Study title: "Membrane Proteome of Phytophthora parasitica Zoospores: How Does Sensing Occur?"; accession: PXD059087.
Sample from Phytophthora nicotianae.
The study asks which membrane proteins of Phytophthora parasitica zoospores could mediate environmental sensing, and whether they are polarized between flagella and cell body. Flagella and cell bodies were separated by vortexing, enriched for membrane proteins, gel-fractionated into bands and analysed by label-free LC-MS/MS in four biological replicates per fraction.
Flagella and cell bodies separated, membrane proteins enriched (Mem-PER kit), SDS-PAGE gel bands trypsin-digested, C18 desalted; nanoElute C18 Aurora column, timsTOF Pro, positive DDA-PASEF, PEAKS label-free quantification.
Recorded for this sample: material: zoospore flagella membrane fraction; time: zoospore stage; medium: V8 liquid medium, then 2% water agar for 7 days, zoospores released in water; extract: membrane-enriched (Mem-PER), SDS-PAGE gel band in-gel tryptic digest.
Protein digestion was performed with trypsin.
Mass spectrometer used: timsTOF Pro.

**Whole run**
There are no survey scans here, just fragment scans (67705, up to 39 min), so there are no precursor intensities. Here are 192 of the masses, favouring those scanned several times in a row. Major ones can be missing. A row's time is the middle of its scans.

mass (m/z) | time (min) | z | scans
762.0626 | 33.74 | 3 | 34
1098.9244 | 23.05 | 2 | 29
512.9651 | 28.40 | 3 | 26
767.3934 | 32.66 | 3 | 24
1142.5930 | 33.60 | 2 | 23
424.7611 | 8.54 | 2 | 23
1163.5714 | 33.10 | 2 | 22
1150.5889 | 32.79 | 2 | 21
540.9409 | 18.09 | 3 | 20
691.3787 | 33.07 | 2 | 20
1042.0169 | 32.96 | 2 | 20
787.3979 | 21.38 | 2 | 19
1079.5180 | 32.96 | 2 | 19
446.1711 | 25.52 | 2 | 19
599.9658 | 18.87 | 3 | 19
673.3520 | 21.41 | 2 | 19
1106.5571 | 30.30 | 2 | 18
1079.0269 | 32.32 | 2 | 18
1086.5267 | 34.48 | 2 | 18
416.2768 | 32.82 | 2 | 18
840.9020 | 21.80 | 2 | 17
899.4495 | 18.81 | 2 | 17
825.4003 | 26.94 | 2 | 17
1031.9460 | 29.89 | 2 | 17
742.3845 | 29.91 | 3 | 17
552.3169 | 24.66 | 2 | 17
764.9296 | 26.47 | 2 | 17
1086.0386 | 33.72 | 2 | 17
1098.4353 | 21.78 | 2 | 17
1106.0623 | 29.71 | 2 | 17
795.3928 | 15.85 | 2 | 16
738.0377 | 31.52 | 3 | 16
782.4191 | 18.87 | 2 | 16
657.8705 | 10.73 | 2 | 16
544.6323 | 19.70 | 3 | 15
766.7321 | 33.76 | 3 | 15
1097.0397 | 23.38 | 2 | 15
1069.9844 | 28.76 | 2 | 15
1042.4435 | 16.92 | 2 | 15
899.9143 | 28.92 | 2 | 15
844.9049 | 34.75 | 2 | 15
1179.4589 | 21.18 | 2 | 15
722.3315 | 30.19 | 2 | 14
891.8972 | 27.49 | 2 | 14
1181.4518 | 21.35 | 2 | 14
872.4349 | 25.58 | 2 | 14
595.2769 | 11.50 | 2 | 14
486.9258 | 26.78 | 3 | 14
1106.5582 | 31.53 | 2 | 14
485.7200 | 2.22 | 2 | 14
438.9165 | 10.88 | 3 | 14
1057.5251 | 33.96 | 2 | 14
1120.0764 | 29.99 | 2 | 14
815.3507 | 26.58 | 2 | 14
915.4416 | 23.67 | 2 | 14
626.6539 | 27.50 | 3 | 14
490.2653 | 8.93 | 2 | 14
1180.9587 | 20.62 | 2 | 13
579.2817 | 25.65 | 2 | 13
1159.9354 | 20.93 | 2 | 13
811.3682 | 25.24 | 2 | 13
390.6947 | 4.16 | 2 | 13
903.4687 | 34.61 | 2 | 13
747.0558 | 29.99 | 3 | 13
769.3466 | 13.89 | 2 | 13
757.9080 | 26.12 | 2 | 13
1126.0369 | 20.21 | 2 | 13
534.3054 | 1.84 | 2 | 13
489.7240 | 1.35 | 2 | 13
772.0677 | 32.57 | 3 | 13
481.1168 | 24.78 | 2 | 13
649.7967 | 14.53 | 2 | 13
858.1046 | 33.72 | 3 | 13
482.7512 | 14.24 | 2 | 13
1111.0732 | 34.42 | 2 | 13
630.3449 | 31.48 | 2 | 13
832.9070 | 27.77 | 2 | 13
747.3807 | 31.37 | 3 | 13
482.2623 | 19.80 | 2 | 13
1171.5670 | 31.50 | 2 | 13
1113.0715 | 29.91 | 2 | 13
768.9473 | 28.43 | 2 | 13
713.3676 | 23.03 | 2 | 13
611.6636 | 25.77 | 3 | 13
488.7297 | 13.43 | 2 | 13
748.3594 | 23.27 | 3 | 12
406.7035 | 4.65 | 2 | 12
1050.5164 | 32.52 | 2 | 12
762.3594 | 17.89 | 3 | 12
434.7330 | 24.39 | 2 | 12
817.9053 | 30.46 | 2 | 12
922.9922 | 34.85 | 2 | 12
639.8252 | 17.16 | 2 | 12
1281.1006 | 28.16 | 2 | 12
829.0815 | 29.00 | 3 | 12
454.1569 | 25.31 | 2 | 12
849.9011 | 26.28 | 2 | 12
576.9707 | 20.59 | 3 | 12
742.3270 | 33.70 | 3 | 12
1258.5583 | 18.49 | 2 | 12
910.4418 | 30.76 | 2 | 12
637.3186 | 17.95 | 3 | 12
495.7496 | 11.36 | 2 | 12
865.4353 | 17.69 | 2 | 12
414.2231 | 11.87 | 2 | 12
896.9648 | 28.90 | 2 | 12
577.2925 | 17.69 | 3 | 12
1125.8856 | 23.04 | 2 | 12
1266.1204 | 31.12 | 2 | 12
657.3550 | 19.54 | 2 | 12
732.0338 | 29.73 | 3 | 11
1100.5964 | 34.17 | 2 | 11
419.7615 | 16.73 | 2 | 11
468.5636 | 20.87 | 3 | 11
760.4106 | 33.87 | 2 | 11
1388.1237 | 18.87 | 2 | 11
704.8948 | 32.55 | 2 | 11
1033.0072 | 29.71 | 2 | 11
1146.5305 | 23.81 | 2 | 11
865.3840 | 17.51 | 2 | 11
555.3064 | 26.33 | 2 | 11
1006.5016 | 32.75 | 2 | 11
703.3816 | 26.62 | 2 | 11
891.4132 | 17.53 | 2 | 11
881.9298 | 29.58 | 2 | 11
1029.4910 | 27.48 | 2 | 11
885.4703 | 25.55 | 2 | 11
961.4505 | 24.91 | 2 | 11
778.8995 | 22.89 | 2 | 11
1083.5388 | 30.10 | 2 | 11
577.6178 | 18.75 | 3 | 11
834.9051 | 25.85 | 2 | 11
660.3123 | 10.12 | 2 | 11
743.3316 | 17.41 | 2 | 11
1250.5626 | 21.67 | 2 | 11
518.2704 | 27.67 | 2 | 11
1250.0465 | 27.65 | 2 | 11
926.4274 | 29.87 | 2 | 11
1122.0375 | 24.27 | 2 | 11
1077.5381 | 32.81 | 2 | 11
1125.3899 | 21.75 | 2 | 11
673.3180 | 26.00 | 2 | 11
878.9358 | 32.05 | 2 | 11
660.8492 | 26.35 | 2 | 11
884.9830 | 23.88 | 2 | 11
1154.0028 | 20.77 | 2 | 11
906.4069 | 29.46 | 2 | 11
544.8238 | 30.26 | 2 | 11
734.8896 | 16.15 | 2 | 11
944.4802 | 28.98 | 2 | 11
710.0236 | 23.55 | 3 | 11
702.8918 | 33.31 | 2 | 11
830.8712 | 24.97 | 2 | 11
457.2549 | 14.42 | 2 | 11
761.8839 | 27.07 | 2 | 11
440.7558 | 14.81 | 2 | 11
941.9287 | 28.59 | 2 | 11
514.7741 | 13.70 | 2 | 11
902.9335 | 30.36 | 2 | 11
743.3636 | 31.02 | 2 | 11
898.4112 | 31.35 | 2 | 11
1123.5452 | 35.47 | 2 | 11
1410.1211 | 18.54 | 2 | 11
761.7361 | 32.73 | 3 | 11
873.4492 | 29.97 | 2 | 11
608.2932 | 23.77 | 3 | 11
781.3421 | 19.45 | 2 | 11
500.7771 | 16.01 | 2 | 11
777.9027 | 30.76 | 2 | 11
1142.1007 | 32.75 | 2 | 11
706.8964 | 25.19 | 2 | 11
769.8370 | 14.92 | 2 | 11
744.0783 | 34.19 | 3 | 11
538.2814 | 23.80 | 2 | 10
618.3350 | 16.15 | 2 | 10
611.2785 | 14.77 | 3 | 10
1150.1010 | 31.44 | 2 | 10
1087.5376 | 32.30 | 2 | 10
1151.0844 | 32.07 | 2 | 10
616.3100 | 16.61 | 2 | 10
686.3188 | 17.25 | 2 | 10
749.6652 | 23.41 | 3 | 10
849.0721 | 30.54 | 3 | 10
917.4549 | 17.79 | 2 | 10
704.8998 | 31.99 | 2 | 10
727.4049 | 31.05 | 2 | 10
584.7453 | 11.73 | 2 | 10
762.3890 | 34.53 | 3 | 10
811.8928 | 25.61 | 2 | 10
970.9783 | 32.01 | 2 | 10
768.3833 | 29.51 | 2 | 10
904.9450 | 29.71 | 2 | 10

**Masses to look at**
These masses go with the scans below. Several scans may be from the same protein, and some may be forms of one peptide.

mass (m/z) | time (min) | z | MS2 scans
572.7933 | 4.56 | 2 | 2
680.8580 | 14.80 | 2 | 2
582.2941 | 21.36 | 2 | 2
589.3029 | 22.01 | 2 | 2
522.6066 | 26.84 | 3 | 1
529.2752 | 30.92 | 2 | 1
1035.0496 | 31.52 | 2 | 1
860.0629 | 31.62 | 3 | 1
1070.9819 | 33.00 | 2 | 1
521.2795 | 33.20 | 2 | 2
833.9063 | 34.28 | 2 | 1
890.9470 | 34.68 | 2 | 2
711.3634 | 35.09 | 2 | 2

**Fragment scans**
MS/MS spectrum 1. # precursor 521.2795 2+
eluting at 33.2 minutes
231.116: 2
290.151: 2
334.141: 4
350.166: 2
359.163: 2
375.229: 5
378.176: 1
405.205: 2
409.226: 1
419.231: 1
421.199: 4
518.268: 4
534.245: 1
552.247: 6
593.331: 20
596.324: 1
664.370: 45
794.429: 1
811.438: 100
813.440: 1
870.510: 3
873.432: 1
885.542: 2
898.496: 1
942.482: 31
Call: VMFAAFDIK
Confidence: confident
What each peak is:
m/z 375.229: y3
m/z 593.331: y5
m/z 664.370: y6
m/z 811.438: y7
m/z 942.482: y8
m/z 231.116: b2
m/z 290.151: FAA internal
m/z 334.141: AFD internal

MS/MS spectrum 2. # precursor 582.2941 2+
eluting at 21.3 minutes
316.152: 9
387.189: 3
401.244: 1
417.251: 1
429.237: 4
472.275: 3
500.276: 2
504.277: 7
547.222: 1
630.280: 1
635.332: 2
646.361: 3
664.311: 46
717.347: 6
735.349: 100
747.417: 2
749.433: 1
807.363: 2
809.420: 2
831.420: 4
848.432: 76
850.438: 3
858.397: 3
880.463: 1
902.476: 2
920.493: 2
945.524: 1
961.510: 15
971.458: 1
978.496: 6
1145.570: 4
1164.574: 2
Call: SDILAC[Carbamidomethyl]SEIR
Confidence: confident
What each peak is:
m/z 417.251: y3
m/z 504.277: y4
m/z 664.311: y5
m/z 735.349: y6
m/z 848.432: y7
m/z 961.510: y8
m/z 316.152: b3
m/z 429.237: b4
m/z 500.276: b5
m/z 717.347: y6-18
m/z 971.458: b9-18
m/z 401.244: a4

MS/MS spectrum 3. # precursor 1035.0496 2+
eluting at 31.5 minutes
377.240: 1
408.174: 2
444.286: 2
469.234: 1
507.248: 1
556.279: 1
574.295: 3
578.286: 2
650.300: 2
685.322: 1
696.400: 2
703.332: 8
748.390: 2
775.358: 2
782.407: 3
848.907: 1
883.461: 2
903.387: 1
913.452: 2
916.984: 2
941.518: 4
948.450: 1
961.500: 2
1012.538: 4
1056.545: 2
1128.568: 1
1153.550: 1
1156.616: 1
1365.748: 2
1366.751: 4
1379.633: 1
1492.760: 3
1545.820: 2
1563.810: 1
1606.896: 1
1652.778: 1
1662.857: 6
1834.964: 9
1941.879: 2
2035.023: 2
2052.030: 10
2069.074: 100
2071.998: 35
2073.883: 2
Call: unidentified

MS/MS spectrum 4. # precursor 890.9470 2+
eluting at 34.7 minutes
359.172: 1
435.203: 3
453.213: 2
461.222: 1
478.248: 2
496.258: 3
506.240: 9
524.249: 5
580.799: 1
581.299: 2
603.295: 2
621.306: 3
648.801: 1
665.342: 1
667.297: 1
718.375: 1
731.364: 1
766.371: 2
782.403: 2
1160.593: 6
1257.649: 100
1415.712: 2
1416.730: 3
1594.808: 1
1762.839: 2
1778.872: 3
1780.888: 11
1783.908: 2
Call: AFFSAPPPTVVFC[Carbamidomethyl]ANR
Confidence: probable
What each peak is:
m/z 667.297: y5
m/z 766.371: y6
m/z 1160.593: y10
m/z 580.799: y10(2+)
m/z 1257.649: y11
m/z 1415.712: y13
m/z 453.213: b4
m/z 524.249: b5
m/z 621.306: b6
m/z 435.203: b4-18
m/z 506.240: b5-18
m/z 603.295: b6-18
m/z 496.258: a5
m/z 1780.888: p

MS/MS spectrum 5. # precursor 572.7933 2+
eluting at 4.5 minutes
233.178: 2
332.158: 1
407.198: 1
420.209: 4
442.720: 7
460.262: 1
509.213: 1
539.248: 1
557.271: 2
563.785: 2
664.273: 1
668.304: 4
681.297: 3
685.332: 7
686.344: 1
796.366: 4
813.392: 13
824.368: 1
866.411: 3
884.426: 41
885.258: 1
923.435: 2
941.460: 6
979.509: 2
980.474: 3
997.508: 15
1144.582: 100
Call: FLAQQHSEGK
Confidence: confident
What each peak is:
m/z 420.209: y4
m/z 557.271: y5
m/z 685.332: y6
m/z 813.392: y7
m/z 407.198: y7(2+)
m/z 884.426: y8
m/z 442.720: y8(2+)
m/z 997.508: y9
m/z 460.262: b4
m/z 941.460: b8
m/z 539.248: y5-18
m/z 668.304: y6-17
m/z 796.366: y7-17
m/z 866.411: y8-18
m/z 979.509: y9-18
m/z 923.435: b8-18
m/z 980.474: b9-18
m/z 563.785: p-18(2+)
m/z 1144.582: p

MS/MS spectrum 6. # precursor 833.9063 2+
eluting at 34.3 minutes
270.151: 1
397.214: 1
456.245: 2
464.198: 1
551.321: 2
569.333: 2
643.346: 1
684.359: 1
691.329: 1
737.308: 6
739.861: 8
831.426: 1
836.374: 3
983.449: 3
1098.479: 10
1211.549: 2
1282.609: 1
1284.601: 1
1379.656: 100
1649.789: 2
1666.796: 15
Call: STVPAIDFVC[Carbamidomethyl]LEC[Carbamidomethyl]R
Confidence: confident
What each peak is:
m/z 464.198: y3
m/z 737.308: y5
m/z 836.374: y6
m/z 983.449: y7
m/z 1098.479: y8
m/z 1211.549: y9
m/z 1282.609: y10
m/z 1379.656: y11
m/z 739.861: y12(2+)
m/z 456.245: b5
m/z 569.333: b6
m/z 684.359: b7
m/z 831.426: b8
m/z 551.321: b6-18
m/z 1666.796: p
m/z 643.346: PAIDFV internal

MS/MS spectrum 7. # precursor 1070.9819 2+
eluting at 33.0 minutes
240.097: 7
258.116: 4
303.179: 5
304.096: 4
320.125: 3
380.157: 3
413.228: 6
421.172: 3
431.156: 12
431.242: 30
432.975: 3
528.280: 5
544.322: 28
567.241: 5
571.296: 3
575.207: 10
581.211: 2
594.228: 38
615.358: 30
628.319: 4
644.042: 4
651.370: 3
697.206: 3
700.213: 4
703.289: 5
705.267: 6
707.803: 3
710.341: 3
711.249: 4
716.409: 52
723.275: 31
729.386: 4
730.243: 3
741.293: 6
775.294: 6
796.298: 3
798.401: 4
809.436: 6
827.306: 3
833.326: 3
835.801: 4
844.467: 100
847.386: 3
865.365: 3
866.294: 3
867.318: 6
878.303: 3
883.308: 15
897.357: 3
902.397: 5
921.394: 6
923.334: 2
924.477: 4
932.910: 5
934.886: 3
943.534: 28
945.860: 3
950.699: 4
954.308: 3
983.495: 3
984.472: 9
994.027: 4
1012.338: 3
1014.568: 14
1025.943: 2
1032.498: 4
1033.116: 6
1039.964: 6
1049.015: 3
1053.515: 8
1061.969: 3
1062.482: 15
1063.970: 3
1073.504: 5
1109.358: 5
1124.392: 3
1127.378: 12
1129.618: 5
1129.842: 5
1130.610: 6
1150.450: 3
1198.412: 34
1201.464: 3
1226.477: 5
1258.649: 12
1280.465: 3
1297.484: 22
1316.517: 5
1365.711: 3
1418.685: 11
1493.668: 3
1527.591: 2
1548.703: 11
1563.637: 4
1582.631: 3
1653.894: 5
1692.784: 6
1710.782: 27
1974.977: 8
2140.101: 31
Call: [Acetyl]-MEQYEC[Carbamidomethyl]EDAVQTALQQR
Confidence: probable
What each peak is:
m/z 303.179: y2
m/z 431.242: y3
m/z 544.322: y4
m/z 615.358: y5
m/z 716.409: y6
m/z 844.467: y7
m/z 943.534: y8
m/z 1014.568: y9
m/z 1129.618: y10
m/z 1258.649: y11
m/z 1418.685: y12
m/z 1710.782: y14
m/z 431.156: b3
m/z 594.228: b4
m/z 723.275: b5
m/z 883.308: b6
m/z 1012.338: b7
m/z 1127.378: b8
m/z 1198.412: b9
m/z 1297.484: b10
m/z 413.228: y3-18
m/z 1692.784: y14-18
m/z 847.386: y14-17(2+)
m/z 705.267: b5-18
m/z 1109.358: b8-18
m/z 1280.465: b10-17
m/z 1061.969: p-18(2+)
m/z 1062.482: p-17(2+)
m/z 421.172: EQY internal

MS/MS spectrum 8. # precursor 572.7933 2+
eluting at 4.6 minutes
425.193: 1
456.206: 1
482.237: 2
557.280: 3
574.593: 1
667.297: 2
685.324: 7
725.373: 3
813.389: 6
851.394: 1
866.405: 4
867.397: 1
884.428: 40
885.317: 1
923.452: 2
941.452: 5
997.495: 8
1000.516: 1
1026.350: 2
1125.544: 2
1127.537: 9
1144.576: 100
Same precursor as scan 5 and at about the same time. Shared peaks include that scan's b8, y6, y7, y8 and y9.
Call: FLAQQHSEGK
Confidence: confident
What each peak is:
m/z 685.324: y6
m/z 813.389: y7
m/z 884.428: y8
m/z 997.495: y9
m/z 725.373: b6
m/z 941.452: b8
m/z 866.405: y8-18
m/z 867.397: y8-17
m/z 923.452: b8-18
m/z 1144.576: p

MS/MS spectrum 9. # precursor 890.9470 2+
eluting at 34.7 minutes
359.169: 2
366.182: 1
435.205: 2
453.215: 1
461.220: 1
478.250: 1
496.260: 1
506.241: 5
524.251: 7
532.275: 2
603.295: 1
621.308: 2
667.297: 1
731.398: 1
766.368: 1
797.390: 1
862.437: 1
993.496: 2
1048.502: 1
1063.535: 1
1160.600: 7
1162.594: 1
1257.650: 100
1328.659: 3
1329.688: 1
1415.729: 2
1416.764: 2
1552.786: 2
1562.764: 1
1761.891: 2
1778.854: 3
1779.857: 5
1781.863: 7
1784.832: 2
The same precursor as scan 4 and at about the same time. Shared peaks include that scan's b4, b5, b6, y5, y6, y10, y11 and y13.
Call: AFFSAPPPTVVFC[Carbamidomethyl]ANR
Confidence: confident
What each peak is:
m/z 667.297: y5
m/z 766.368: y6
m/z 1063.535: y9
m/z 532.275: y9(2+)
m/z 1160.600: y10
m/z 1257.650: y11
m/z 1328.659: y12
m/z 1415.729: y13
m/z 1562.764: y14
m/z 366.182: b3
m/z 453.215: b4
m/z 524.251: b5
m/z 621.308: b6
m/z 435.205: b4-18
m/z 506.241: b5-18
m/z 603.295: b6-18
m/z 797.390: b8-18
m/z 496.260: a5

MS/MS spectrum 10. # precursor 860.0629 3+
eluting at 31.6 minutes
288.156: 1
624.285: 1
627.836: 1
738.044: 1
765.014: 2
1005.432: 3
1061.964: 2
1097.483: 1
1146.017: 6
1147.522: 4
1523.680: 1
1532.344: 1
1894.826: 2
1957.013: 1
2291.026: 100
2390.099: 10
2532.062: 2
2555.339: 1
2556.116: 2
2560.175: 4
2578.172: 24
Call: STVPAIDFVC[Carbamidomethyl]LEC[Carbamidomethyl]RDDGPEGNAR
Confidence: probable
What each peak is:
m/z 1894.826: y16
m/z 1005.432: y17(2+)
m/z 1061.964: y18(2+)
m/z 1097.483: y19(2+)
m/z 2291.026: y20
m/z 1146.017: y20(2+)
m/z 2390.099: y21
m/z 288.156: b3
m/z 2578.172: p

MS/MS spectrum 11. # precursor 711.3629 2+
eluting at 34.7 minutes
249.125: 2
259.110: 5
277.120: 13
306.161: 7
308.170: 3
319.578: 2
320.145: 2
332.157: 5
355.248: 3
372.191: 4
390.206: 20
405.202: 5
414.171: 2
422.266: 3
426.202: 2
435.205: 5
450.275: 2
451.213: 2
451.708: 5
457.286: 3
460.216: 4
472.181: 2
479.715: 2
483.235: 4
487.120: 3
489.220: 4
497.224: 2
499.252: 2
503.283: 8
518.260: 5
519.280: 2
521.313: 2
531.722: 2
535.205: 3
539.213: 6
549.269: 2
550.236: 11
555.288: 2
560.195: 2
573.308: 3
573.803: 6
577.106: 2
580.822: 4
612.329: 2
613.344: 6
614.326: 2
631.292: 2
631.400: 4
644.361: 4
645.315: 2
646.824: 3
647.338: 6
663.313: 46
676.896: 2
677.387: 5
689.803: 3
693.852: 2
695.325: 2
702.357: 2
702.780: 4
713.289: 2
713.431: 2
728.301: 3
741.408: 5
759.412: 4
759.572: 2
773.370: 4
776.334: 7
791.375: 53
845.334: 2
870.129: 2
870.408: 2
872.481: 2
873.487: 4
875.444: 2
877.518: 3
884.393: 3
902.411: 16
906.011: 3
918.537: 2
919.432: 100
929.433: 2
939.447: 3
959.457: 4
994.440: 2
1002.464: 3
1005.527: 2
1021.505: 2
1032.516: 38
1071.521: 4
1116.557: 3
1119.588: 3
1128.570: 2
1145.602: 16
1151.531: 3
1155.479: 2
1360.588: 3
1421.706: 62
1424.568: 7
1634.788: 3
Call: EFLIQQLDEMR
Confidence: confident
What each peak is:
m/z 306.161: y2
m/z 435.205: y3
m/z 550.236: y4
m/z 663.313: y5
m/z 332.157: y5(2+)
m/z 791.375: y6
m/z 919.432: y7
m/z 460.216: y7(2+)
m/z 1032.516: y8
m/z 1145.602: y9
m/z 573.308: y9(2+)
m/z 277.120: b2
m/z 390.206: b3
m/z 503.283: b4
m/z 759.412: b6
m/z 872.481: b7
m/z 1116.557: b9
m/z 645.315: y5-18
m/z 773.370: y6-18
m/z 902.411: y7-17
m/z 451.213: y7-18(2+)
m/z 451.708: y7-17(2+)
m/z 1128.570: y9-17
m/z 259.110: b2-18
m/z 372.191: b3-18
m/z 613.344: b5-18
m/z 614.326: b5-17
m/z 249.125: a2
m/z 702.357: p-18(2+)
m/z 1421.706: p

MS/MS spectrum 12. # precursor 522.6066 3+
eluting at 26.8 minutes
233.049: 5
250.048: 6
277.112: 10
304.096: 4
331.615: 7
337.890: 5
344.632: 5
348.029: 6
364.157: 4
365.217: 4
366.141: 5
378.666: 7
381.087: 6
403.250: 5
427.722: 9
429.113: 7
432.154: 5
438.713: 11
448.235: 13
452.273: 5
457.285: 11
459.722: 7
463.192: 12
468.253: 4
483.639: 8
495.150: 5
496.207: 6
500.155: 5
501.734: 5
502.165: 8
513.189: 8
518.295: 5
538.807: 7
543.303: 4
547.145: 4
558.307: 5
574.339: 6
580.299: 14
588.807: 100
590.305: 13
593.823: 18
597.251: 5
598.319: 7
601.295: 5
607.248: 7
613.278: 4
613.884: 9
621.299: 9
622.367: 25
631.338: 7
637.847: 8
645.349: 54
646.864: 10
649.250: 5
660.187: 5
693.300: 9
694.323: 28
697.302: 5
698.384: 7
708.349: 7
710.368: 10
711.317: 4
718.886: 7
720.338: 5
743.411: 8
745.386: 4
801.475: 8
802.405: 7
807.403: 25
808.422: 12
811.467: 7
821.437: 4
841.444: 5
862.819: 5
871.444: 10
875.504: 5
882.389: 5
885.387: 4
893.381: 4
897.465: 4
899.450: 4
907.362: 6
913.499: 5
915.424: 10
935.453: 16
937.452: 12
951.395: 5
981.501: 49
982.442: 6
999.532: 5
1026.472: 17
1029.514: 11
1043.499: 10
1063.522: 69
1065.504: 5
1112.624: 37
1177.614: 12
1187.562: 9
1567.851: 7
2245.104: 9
Relative to scan 11, this peptide measures about 144.09 Da heavier. Moved by the same mass, divided by the ion's charge: that scan's y4 to 694.323 (y5 here), y5 to 807.403 (y6 here), y6 to 935.453 (y7 here), y7 to 1063.522 (y8 here), y9(2+) to 645.349 (y10(2+) here).
Call: EFLIQQLDEM[Oxidation]RK
Confidence: confident
What each peak is:
m/z 694.323: y5
m/z 807.403: y6
m/z 935.453: y7
m/z 1063.522: y8
m/z 588.807: y9(2+)
m/z 645.349: y10(2+)
m/z 718.886: y11(2+)
m/z 631.338: b5
m/z 743.411: y6-64
m/z 459.722: y7-17(2+)
m/z 580.299: y9-17(2+)
m/z 710.368: y11-17(2+)

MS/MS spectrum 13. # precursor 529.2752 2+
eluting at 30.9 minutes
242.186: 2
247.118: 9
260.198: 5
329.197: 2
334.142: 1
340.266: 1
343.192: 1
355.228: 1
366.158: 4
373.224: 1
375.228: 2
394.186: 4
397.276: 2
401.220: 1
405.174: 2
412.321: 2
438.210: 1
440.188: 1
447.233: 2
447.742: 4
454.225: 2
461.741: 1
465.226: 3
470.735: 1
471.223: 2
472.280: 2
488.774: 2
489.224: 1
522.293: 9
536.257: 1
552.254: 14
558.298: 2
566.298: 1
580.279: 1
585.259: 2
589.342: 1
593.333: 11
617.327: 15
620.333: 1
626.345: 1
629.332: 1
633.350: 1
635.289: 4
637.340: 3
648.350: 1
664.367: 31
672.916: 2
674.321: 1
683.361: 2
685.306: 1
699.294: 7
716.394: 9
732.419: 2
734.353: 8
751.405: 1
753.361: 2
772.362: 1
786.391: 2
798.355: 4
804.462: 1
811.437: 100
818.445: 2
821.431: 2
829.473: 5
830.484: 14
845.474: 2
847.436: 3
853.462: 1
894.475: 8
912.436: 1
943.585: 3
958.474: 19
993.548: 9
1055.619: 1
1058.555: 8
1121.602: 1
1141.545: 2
Against scan 1, this peptide measures about 15.99 Da heavier. The peaks in common include that scan's y3, y5, y6 and y7. Moved by the same mass: scan 1's y8 to 958.474.
Call: VM[Oxidation]FAAFDIK
Confidence: confident
What each peak is:
m/z 260.198: y2
m/z 375.228: y3
m/z 522.293: y4
m/z 593.333: y5
m/z 664.367: y6
m/z 811.437: y7
m/z 958.474: y8
m/z 394.186: b3
m/z 465.226: b4
m/z 536.257: b5
m/z 798.355: b7
m/z 242.186: y2-18
m/z 894.475: y8-64
m/z 470.735: y8-18(2+)
m/z 471.223: y8-17(2+)
m/z 401.220: b4-64
m/z 734.353: b7-64
m/z 847.436: b8-64
m/z 334.142: AFD internal

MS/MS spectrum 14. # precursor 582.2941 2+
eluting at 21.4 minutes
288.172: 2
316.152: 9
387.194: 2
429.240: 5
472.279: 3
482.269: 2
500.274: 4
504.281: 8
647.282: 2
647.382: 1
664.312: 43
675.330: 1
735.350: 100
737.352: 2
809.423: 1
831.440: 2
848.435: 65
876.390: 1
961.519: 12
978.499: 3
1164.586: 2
The same precursor as scan 2 and at about the same time. Recurring here: that scan's b3, b4, b5, y4, y5, y6, y7 and y8.
Call: SDILAC[Carbamidomethyl]SEIR
Confidence: confident
What each peak is:
m/z 504.281: y4
m/z 664.312: y5
m/z 735.350: y6
m/z 848.435: y7
m/z 961.519: y8
m/z 316.152: b3
m/z 429.240: b4
m/z 500.274: b5
m/z 876.390: b8
m/z 647.282: y5-17
m/z 482.269: b5-18
m/z 472.279: a5

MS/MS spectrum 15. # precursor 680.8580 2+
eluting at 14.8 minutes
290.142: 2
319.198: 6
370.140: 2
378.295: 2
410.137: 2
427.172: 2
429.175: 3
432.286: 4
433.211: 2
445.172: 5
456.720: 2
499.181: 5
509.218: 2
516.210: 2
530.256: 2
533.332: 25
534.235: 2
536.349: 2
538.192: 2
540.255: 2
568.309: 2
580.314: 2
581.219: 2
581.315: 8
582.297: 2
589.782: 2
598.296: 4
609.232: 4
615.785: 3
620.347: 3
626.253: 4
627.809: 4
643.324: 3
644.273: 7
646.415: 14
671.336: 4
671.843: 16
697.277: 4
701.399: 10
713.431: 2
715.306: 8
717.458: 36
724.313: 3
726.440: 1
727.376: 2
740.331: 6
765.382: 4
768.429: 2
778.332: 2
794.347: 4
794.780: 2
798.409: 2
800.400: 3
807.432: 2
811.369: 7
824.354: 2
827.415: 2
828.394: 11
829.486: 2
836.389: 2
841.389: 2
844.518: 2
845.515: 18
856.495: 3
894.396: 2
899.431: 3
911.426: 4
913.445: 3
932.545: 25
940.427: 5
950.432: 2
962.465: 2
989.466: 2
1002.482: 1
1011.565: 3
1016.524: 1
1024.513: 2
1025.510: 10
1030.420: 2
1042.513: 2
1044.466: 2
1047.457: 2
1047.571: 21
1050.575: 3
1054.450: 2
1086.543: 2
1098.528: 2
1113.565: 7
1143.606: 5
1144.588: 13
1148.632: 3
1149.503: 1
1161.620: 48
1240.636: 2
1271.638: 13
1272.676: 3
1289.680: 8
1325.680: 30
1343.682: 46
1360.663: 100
Call: AQNDSQAITLATK
Confidence: confident
What each peak is:
m/z 319.198: y3
m/z 432.286: y4
m/z 533.332: y5
m/z 646.415: y6
m/z 717.458: y7
m/z 845.515: y8
m/z 932.545: y9
m/z 1047.571: y10
m/z 1161.620: y11
m/z 581.315: y11(2+)
m/z 1289.680: y12
m/z 429.175: b4
m/z 516.210: b5
m/z 644.273: b6
m/z 715.306: b7
m/z 828.394: b8
m/z 1042.513: b10
m/z 1113.565: b11
m/z 1143.606: y11-18
m/z 1144.588: y11-17
m/z 499.181: b5-17
m/z 626.253: b6-18
m/z 811.369: b8-17
m/z 911.426: b9-18
m/z 1024.513: b10-18
m/z 1025.510: b10-17
m/z 800.400: a8
m/z 445.172: QNDS internal

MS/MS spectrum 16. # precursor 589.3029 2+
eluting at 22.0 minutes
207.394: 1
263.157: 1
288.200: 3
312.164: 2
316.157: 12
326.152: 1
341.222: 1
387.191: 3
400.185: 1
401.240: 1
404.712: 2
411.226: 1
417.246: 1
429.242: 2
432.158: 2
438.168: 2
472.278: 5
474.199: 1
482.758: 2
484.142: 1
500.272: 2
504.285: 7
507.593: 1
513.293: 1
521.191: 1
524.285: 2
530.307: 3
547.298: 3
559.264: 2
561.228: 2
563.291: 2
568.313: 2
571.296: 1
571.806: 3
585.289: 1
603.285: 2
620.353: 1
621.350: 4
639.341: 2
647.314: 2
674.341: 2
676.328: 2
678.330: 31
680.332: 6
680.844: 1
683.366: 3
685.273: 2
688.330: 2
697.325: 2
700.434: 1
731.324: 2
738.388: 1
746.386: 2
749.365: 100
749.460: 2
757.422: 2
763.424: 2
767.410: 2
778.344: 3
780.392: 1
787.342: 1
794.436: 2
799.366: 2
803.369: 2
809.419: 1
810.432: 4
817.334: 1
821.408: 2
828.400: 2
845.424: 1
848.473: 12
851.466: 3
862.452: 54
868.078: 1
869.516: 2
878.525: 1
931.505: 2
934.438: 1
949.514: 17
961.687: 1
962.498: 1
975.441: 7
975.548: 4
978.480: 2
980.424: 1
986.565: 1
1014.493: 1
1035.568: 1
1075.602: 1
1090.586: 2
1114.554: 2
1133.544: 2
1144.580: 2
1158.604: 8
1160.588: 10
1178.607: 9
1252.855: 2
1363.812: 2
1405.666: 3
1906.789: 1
Relative to scan 2, this peptide measures about 14.02 Da heavier. Shared peaks include that scan's b3, b4, b5, y3 and y4. Moved by the same mass: scan 2's y5 to 678.330, y6 to 749.365, y7 to 862.452, y8 to 975.548.
Call: SDILAC[Propionamide]SEIR
Confidence: likely
What each peak is:
m/z 288.200: y2
m/z 417.246: y3
m/z 504.285: y4
m/z 678.330: y5
m/z 749.365: y6
m/z 862.452: y7
m/z 975.548: y8
m/z 1090.586: y9
m/z 316.157: b3
m/z 429.242: b4
m/z 500.272: b5
m/z 845.424: y7-17
m/z 411.226: b4-18
m/z 401.240: a4
m/z 472.278: a5

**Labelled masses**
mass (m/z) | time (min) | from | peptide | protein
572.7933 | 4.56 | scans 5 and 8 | FLAQQHSEGK | Mitochondrial inner membrane protease ATP23 (A0A0W8CG50)
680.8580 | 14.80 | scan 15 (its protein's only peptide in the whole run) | AQNDSQAITLATK | DENN domain-containing protein 5B (W2GB20) (rests on one peptide)
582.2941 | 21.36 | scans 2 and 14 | SDILAC[Carbamidomethyl]SEIR | Mitochondrial inner membrane protease ATP23 (A0A0W8CG50)
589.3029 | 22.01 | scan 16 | SDILAC[Propionamide]SEIR (uncertain) | Mitochondrial inner membrane protease ATP23 (A0A0W8CG50), if the peptide is right
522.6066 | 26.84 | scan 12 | EFLIQQLDEM[Oxidation]RK | Mitochondrial inner membrane protease ATP23 (A0A0W8CG50)
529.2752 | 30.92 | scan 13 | VM[Oxidation]FAAFDIK | Mitochondrial inner membrane protease ATP23 (A0A0W8CG50)
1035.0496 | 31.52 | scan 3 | unlabelled | -
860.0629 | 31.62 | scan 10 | STVPAIDFVC[Carbamidomethyl]LEC[Carbamidomethyl]RDDGPEGNAR | Mitochondrial inner membrane protease ATP23 (A0A0W8CG50)
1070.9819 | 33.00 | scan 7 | [Acetyl]-MEQYEC[Carbamidomethyl]EDAVQTALQQR | Mitochondrial inner membrane protease ATP23 (A0A0W8CG50)
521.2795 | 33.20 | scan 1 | VMFAAFDIK | Mitochondrial inner membrane protease ATP23 (A0A0W8CG50)
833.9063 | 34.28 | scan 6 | STVPAIDFVC[Carbamidomethyl]LEC[Carbamidomethyl]R | Mitochondrial inner membrane protease ATP23 (A0A0W8CG50)
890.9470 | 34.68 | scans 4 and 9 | AFFSAPPPTVVFC[Carbamidomethyl]ANR | Mitochondrial inner membrane protease ATP23 (A0A0W8CG50)
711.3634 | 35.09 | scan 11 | EFLIQQLDEMR | Mitochondrial inner membrane protease ATP23 (A0A0W8CG50)

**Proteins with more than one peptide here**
- Scans 1, 2, 4, 5, 6, 7, 8, 9, 10, 11, 12, 13 and 14: 9 peptides of Mitochondrial inner membrane protease ATP23 (AM587_10002982, A0A0W8CG50). These scans cover residues 1-17, 23-71, 102-111, 225-236 and 254-262 of its 316 residues. Scan 16 may belong here too.